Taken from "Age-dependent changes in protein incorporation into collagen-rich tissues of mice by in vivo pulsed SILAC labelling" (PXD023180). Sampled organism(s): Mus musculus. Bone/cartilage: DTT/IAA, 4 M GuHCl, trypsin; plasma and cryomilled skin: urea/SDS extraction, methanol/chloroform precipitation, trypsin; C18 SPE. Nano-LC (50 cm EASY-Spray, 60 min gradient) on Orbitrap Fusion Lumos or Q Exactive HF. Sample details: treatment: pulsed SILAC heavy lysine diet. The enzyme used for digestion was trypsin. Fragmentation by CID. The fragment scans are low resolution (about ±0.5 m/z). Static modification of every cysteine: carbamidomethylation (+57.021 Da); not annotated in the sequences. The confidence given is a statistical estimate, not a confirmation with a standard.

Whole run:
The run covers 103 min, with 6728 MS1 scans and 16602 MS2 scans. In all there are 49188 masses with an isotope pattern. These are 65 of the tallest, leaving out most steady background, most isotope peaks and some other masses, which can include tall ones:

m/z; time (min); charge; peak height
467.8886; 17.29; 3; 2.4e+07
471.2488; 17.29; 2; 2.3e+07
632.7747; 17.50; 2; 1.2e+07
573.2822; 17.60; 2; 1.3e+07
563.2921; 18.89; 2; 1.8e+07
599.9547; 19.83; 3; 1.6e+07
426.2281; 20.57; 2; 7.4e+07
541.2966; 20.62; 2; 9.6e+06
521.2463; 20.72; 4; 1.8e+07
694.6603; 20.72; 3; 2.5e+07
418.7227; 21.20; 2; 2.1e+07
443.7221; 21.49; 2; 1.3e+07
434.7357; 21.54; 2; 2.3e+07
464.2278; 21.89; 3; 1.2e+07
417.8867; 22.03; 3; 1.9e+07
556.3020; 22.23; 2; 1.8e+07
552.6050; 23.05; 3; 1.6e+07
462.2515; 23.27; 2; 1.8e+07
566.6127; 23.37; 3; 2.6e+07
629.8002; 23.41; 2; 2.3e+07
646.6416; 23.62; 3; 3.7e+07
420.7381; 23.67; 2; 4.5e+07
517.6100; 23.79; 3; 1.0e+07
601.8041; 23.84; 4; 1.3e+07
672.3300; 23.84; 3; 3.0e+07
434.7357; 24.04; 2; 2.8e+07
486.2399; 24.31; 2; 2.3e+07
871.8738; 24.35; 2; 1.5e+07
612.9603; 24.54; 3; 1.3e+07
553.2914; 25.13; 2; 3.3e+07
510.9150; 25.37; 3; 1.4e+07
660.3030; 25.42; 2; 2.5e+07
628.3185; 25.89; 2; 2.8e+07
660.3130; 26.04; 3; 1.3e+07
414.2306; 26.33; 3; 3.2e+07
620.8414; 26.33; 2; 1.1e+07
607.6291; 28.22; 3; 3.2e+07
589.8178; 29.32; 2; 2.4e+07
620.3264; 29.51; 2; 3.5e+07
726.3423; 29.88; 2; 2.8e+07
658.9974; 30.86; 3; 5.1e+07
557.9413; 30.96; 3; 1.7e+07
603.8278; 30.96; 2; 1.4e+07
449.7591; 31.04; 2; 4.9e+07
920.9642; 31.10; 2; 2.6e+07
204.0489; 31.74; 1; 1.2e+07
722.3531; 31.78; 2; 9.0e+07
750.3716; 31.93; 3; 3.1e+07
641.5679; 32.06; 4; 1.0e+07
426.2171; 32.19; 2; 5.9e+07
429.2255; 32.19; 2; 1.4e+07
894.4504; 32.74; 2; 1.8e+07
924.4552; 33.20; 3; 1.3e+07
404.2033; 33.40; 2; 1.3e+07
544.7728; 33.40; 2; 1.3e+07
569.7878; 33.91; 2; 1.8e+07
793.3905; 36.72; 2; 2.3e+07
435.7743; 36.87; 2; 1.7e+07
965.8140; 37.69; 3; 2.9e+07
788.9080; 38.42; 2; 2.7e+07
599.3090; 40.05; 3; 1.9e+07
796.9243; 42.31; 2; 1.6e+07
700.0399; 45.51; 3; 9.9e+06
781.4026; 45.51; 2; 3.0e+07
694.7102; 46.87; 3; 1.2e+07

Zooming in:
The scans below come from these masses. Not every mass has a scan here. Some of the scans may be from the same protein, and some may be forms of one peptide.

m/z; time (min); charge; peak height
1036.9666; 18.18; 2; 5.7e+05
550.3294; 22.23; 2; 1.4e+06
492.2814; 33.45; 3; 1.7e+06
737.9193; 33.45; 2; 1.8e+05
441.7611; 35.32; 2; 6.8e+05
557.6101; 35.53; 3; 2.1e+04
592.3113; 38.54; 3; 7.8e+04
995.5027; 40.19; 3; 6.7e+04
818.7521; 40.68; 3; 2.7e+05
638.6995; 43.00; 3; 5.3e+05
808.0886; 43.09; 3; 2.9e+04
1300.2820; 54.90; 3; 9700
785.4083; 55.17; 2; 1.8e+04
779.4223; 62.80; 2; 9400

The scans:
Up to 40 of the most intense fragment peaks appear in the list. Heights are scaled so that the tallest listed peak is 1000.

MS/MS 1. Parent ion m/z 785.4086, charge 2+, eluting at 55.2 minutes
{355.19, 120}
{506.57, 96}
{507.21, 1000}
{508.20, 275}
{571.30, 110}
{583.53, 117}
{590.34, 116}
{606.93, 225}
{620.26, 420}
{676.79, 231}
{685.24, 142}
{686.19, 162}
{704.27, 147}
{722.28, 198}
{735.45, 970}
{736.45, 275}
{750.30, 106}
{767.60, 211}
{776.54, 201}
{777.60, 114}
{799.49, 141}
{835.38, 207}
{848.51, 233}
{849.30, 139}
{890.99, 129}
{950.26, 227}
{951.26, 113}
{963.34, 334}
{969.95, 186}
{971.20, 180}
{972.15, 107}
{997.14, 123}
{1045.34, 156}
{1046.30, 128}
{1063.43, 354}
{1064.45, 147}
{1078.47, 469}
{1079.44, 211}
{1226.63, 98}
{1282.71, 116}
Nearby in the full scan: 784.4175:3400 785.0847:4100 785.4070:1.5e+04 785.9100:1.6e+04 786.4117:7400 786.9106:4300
Candidate: LSSGFDDIDLPSAVK[Label:13C(6)]
Estimated probability: 0.99
From: Plakophilin-3 (Pkp3, Q9QY23)
Fragment assignments:
507.21	y5
508.20	y5 M+1
620.26	y6
685.24	y13++
704.27	b7-H2O
722.28	b7
735.45	y7
736.45	y7 M+1
776.54	p-H2O++
835.38	b8
848.51	y8
950.26	b9
951.26	b9 M+1
963.34	y9
1045.34	b10-H2O
1046.30	b10-H2O M+1
1063.43	b10
1064.45	b10 M+1
1078.47	y10
1079.44	y10 M+1
1282.71	y12

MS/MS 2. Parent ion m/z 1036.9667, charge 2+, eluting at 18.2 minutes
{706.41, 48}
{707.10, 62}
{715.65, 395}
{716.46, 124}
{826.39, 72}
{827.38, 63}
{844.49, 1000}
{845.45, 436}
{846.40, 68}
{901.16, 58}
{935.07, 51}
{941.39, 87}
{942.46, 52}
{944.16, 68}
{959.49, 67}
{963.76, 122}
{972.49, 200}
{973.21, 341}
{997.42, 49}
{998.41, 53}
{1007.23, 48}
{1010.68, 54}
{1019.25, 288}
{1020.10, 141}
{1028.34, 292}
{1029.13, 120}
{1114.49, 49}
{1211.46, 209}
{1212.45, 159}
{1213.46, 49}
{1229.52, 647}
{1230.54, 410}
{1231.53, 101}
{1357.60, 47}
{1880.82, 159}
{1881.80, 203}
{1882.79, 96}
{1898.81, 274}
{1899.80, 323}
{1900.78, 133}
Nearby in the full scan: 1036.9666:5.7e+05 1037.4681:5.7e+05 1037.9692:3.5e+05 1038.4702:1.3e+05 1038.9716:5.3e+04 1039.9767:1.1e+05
Candidate: EGSP[Oxidation]GAEGSP[Oxidation]GRDGAP[Oxidation]GAKGDR
Estimated probability: 0.35
From: Collagen alpha-1(I) chain (Col1a1, P11087), if the peptide is right
Fragment assignments:
706.41	y15-H2O++
715.65	y15++
826.39	y9-H2O
844.49	y9
845.45	y9 M+1
935.07	y20-H2O++
944.16	y20++
959.49	y10
963.76	y21-H2O++
972.49	y21++
1028.34	p-H2O++
1114.49	b12
1211.46	b13-H2O
1212.45	b13-H2O M+1
1229.52	b13
1230.54	b13 M+1
1357.60	b15
1880.82	b21-H2O
1881.80	b21-NH3
1882.79	b21-NH3 M+1
1898.81	b21
1899.80	b21 M+1

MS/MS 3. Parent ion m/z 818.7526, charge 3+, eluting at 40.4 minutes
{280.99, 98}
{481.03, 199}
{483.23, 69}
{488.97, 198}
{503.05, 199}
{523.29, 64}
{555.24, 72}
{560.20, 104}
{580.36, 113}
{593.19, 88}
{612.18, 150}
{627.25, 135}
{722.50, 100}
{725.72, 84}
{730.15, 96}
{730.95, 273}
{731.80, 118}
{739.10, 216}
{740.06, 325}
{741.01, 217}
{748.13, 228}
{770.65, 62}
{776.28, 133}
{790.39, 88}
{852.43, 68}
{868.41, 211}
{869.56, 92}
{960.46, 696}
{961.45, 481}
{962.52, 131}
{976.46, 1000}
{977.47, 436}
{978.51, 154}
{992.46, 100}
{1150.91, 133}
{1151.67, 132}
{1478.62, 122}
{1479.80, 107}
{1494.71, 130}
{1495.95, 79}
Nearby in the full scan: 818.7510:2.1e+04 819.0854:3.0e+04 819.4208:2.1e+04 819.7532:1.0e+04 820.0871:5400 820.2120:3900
Candidate: GPP[Oxidation]GSAGSP[Oxidation]GKDGLNGLP[Oxidation]GPIGPPGPR
Estimated probability: 0.30
From: Collagen alpha-1(I) chain (Col1a1, P11087), if the peptide is right
Fragment assignments:
481.03	y10++
483.23	b6
523.29	y5
580.36	y6
627.25	b8
739.10	b17-H2O++
740.06	b9
748.13	b17++
790.39	y8
960.46	y10
961.45	y10 M+1
1150.91	y25++
1494.71	b17

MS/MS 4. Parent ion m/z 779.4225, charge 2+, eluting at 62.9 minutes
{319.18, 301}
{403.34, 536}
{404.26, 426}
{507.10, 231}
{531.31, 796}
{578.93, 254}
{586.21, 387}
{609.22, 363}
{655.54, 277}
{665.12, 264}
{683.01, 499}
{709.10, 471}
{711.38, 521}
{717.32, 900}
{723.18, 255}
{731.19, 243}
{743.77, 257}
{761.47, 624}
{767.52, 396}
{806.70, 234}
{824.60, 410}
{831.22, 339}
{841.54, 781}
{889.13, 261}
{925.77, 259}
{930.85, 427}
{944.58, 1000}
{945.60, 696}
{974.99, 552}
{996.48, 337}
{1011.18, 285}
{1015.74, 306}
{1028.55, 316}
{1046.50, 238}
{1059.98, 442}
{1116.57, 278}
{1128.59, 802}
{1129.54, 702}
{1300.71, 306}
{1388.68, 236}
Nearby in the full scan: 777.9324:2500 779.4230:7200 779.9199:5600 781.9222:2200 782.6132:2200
Candidate: AASSLLANLWQYSK[Label:13C(6)]
Estimated probability: 0.99
From: Plakophilin-3 (Pkp3, Q9QY23)
Fragment assignments:
403.34	y3
531.31	y4
665.12	y11++
711.38	b8-NH3
717.32	y5
743.77	y13++
841.54	b9
944.58	y7
945.60	y7 M+1
1015.74	y8
1128.59	y9
1129.54	y9 M+1
1300.71	b12-H2O
1388.68	b13-NH3

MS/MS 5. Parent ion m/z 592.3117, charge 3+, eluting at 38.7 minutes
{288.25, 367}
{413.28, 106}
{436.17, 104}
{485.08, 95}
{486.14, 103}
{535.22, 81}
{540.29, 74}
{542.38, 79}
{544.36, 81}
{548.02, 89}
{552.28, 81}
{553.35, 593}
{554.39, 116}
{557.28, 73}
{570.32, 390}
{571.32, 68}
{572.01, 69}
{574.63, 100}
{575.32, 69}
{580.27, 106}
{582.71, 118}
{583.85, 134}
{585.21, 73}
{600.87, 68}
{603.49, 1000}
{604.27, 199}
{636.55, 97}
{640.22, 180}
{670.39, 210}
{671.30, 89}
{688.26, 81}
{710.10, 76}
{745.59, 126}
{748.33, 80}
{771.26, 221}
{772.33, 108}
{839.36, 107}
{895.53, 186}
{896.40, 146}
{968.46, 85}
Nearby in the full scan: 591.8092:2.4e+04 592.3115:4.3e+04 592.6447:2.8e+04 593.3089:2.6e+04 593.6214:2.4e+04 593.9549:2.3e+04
Candidate: DGLNGLP[Oxidation]GPIGPP[Oxidation]GP[Oxidation]RGR
Estimated probability: 0.15
Alternative assignments: DGLNGLP[Oxidation]GPIGP[Oxidation]P[Oxidation]GPRGR (prob. 0.15)
Too few site-determining ions to place the modification firmly.
From: Collagen alpha-1(I) chain (Col1a1, P11087), if the peptide is right
Fragment assignments for the first candidate:
413.28	y8++
535.22	y16+++
540.29	y5-H2O
542.38	a6
552.28	b6-H2O
570.32	b6
571.32	b6 M+1
603.49	y12++
688.26	y14++
745.59	y15++

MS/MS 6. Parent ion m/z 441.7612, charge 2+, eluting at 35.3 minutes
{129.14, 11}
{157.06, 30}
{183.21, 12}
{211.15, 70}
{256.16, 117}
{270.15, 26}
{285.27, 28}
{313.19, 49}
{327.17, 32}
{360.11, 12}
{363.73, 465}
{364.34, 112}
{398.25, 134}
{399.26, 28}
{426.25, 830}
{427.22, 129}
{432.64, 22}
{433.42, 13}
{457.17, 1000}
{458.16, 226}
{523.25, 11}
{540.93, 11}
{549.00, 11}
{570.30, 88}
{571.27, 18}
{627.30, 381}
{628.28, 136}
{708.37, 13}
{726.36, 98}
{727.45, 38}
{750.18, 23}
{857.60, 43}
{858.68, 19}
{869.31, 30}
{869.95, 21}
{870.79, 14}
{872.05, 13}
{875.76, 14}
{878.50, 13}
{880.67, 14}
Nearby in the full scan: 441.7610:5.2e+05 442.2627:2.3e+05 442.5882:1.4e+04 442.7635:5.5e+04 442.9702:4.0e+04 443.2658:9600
Candidate: GVVGLPGQR
Estimated probability: 0.99
From: Collagen alpha-1(I) chain (Col1a1, P11087)
Fragment assignments:
256.16	b3
313.19	b4
363.73	y7++
398.25	a5
426.25	b5
427.22	b5 M+1
432.64	p-H2O++
457.17	y4
458.16	y4 M+1
523.25	b6
570.30	y5
571.27	y5 M+1
627.30	y6
628.28	y6 M+1
726.36	y7
727.45	y7 M+1

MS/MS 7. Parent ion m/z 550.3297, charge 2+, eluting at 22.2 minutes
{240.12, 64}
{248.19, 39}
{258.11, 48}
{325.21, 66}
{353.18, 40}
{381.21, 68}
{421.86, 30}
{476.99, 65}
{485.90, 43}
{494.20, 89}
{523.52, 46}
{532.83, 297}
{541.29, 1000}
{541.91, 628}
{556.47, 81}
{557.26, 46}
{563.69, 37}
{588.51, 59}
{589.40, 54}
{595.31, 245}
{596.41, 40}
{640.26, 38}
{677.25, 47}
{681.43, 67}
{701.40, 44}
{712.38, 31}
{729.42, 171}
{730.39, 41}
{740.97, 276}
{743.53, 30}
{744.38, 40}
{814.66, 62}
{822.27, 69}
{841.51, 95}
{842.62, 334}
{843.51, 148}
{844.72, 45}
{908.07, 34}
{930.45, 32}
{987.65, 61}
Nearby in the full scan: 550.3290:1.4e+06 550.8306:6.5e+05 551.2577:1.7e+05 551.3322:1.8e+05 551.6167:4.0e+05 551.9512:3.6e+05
Candidate: EQIK[Label:13C(6)]TLNNK[Label:13C(6)]
Estimated probability: 0.99
From: Keratin, type II cytoskeletal 5 (Krt5, Q922U2) (or a close relative)
Fragment assignments:
240.12	b2-H2O
258.11	b2
353.18	b3-H2O
381.21	y3
421.86	y7++
485.90	y8++
494.20	y4
541.29	p-H2O++
595.31	y5
596.41	y5 M+1
701.40	b6-H2O
712.38	y6-NH3
729.42	y6
730.39	y6 M+1
842.62	y7
843.51	y7 M+1
930.45	b8-NH3

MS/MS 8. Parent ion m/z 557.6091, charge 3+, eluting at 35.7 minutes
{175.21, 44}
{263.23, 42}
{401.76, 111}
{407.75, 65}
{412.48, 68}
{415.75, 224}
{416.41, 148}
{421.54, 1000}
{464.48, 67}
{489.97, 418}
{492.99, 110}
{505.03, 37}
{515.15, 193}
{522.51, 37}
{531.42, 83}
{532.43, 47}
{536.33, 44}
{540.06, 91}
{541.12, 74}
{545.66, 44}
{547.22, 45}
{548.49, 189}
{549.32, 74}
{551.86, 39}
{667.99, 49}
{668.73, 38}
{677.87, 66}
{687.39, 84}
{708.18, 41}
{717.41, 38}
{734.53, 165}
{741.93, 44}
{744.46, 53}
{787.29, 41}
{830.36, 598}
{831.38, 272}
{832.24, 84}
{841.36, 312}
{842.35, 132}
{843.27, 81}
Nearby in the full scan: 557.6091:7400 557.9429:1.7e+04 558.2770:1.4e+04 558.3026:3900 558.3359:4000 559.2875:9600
Candidate: GERGFP[Oxidation]GLPGPSGEP[Oxidation]GK
Estimated probability: 0.70
From: Collagen alpha-1(I) chain (Col1a1, P11087) (or a close relative), if the peptide is right
Fragment assignments:
415.75	b8++
421.54	y9++
464.48	b9++
492.99	b10++
547.22	b5
677.87	b14++
687.39	y7
717.41	b7
734.53	b15++
744.46	y8
830.36	b8
831.38	b8 M+1
841.36	y9
842.35	y9 M+1

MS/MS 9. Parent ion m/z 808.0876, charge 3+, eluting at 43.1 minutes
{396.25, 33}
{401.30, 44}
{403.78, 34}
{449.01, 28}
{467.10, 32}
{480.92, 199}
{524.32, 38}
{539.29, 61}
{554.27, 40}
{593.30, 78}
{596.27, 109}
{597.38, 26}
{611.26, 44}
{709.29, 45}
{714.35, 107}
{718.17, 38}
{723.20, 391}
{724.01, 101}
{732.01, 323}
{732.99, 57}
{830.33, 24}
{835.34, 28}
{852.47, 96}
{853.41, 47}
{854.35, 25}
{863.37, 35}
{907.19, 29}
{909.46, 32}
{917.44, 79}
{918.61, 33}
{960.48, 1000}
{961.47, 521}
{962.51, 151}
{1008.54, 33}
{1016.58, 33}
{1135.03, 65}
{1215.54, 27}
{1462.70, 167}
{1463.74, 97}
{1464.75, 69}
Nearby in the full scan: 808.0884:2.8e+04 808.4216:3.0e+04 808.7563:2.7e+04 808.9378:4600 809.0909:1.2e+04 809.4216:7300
Candidate: GPPGSAGSPGKDGLNGLPGPIGPP[Oxidation]GPR
Estimated probability: 0.35
From: Collagen alpha-1(I) chain (Col1a1, P11087), if the peptide is right
Fragment assignments:
396.25	b5
403.78	y8++
467.10	b6
480.92	y10++
539.29	y5
593.30	b8-H2O
596.27	y6
597.38	y6 M+1
611.26	b8
709.29	y7
723.20	b17-H2O++ or b17-NH3++
732.01	b17++
863.37	y9
960.48	y10
961.47	y10 M+1
1008.54	b12
1135.03	y25++
1462.70	b17
1463.74	b17 M+1

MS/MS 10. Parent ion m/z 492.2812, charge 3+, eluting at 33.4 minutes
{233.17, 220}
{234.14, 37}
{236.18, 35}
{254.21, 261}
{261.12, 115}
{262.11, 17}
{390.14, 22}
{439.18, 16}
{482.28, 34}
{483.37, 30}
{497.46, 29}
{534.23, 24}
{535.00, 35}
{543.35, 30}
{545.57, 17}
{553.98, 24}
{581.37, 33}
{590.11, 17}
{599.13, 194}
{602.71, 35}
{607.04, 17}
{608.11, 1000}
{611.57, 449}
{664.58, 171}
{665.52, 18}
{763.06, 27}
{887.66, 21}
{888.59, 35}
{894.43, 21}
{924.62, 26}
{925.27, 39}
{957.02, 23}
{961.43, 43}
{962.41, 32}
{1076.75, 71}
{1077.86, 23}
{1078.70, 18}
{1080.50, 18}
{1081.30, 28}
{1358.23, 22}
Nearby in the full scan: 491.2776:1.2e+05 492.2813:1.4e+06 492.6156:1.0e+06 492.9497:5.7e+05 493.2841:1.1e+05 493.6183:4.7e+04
Candidate: FLEQQNK[Label:13C(6)]VLDTK[Label:13C(6)]
Estimated probability: 0.99
From: Keratin, type II cytoskeletal 5 (Krt5, Q922U2) (or a close relative)
Fragment assignments:
233.17	a2
236.18	y2-H2O
254.21	y2
261.12	b2
390.14	b3
482.28	y4
497.46	b8++
543.35	y9++
553.98	b9++
581.37	y5
599.13	y10-H2O++
608.11	y10++
611.57	b10++
664.58	y11++
894.43	b7

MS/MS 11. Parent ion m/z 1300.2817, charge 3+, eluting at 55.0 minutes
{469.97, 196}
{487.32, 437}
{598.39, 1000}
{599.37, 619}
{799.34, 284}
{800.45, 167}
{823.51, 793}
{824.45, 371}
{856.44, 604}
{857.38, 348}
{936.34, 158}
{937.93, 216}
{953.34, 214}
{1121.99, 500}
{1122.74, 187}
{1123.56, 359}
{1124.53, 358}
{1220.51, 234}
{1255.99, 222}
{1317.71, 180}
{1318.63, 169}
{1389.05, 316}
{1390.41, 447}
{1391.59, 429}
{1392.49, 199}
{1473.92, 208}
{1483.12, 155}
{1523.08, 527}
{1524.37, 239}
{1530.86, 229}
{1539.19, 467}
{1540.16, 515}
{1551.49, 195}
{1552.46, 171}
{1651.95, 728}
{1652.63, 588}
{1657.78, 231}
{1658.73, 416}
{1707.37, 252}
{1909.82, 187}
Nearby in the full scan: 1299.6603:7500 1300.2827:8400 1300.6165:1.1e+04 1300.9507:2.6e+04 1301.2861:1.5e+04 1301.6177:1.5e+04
Candidate: no reliable match

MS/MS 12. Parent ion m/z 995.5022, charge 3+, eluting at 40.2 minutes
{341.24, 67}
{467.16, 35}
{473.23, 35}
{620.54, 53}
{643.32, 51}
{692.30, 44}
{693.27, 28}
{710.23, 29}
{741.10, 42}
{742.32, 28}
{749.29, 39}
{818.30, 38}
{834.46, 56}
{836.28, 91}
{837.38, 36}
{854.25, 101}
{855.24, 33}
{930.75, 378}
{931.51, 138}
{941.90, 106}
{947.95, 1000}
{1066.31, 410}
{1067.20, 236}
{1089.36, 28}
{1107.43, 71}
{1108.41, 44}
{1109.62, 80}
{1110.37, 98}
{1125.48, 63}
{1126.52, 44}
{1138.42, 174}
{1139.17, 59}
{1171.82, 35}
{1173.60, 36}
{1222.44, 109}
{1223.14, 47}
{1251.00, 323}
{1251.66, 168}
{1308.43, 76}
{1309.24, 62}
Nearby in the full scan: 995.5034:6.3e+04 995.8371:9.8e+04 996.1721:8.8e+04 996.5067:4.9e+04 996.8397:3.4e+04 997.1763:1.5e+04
Candidate: GSPGADGPAGSP[Oxidation]GTPGPQGIAGQRGVVGLP[Oxidation]GQR
Estimated probability: 0.40
From: Collagen alpha-1(I) chain (Col1a1, P11087), if the peptide is right
Fragment assignments:
467.16	b6-H2O
473.23	y4
643.32	y6
692.30	b9-H2O
710.23	b9
741.10	y15++
749.29	b10-H2O
836.28	b11-H2O
837.38	b11-H2O M+1
854.25	b11
855.24	b11 M+1
930.75	y19++
941.90	y31-NH3+++ or y31-H2O+++
947.95	y31+++
1066.31	y22++
1107.43	b14-H2O
1108.41	b14-H2O M+1
1109.62	y23++
1125.48	b14
1126.52	b14 M+1
1138.42	y24++
1171.82	b27++
1173.60	y25++
1222.44	b15 or y26++
1251.00	y27++
1308.43	y28++

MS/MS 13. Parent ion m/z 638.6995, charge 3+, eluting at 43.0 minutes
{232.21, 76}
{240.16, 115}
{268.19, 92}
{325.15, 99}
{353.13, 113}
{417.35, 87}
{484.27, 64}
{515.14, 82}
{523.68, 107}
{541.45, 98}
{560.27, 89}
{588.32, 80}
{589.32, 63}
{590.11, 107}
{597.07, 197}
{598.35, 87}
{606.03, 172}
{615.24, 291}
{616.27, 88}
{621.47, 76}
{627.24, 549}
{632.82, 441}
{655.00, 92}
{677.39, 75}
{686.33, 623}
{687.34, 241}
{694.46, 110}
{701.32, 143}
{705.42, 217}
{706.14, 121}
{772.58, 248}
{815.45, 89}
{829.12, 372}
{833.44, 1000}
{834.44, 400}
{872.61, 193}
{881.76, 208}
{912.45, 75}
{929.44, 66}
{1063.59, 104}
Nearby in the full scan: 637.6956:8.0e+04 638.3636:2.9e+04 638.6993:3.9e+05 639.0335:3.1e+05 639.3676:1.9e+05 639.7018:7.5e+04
Candidate: EQIK[Label:13C(6)]TLNNK[Label:13C(6)]FASFIDK[Label:13C(6)]
Estimated probability: 0.99
From: Keratin, type II cytoskeletal 5 (Krt5, Q922U2) (or a close relative)
Fragment assignments:
268.19	y2
353.13	b3-H2O
417.35	b7++ or y7++
484.27	y8++
541.45	y9++ or b9++
588.32	b5-H2O
598.35	y10++ or y5-NH3
606.03	b10-H2O++
615.24	y5
616.27	y5 M+1
632.82	p-H2O+++
655.00	y11++
686.33	y6
687.34	y6 M+1
701.32	b6-H2O
705.42	y12++
772.58	y13++
829.12	y14++
833.44	y7 or b7
872.61	b15-H2O++
881.76	b15++
929.44	b8-H2O
1063.59	b9-H2O or y9-H2O

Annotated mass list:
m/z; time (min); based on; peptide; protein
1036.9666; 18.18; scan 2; EGSP[Oxidation]GAEGSP[Oxidation]GRDGAP[Oxidation]GAKGDR (only a guess); Col1a1, if the peptide is right
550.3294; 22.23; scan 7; EQIK[Label:13C(6)]TLNNK[Label:13C(6)]; Krt5 (or a close relative)
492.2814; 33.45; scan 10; FLEQQNK[Label:13C(6)]VLDTK[Label:13C(6)]; Krt5 (or a close relative)
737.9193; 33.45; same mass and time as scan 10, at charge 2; FLEQQNK[Label:13C(6)]VLDTK[Label:13C(6)]; Krt5 (or a close relative)
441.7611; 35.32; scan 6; GVVGLPGQR; Col1a1
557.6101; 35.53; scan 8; GERGFP[Oxidation]GLPGPSGEP[Oxidation]GK (uncertain); Col1a1 (or a close relative), if the peptide is right
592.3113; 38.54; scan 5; DGLNGLP[Oxidation]GPIGPP[Oxidation]GP[Oxidation]RGR (only a guess); Col1a1, if the peptide is right
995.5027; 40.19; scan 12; GSPGADGPAGSP[Oxidation]GTPGPQGIAGQRGVVGLP[Oxidation]GQR (only a guess); Col1a1, if the peptide is right
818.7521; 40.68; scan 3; GPP[Oxidation]GSAGSP[Oxidation]GKDGLNGLP[Oxidation]GPIGPPGPR (only a guess); Col1a1, if the peptide is right
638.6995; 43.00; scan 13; EQIK[Label:13C(6)]TLNNK[Label:13C(6)]FASFIDK[Label:13C(6)]; Krt5 (or a close relative)
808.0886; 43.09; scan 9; GPPGSAGSPGKDGLNGLPGPIGPP[Oxidation]GPR (only a guess); Col1a1, if the peptide is right
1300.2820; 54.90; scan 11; no label; -
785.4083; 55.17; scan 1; LSSGFDDIDLPSAVK[Label:13C(6)]; Pkp3
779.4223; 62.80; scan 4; AASSLLANLWQYSK[Label:13C(6)]; Pkp3

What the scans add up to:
- Scans 1 and 4: 2 peptides of Plakophilin-3 (Pkp3, Q9QY23). These scans cover residues 312-326 and 766-779 of its 797 residues.
- Scans 7, 10 and 13: 3 peptides of Keratin, type II cytoskeletal 5 (Krt5, Q922U2). These scans cover residues 164-179 and 182-193 of its 580 residues. Each could also come from a close relative.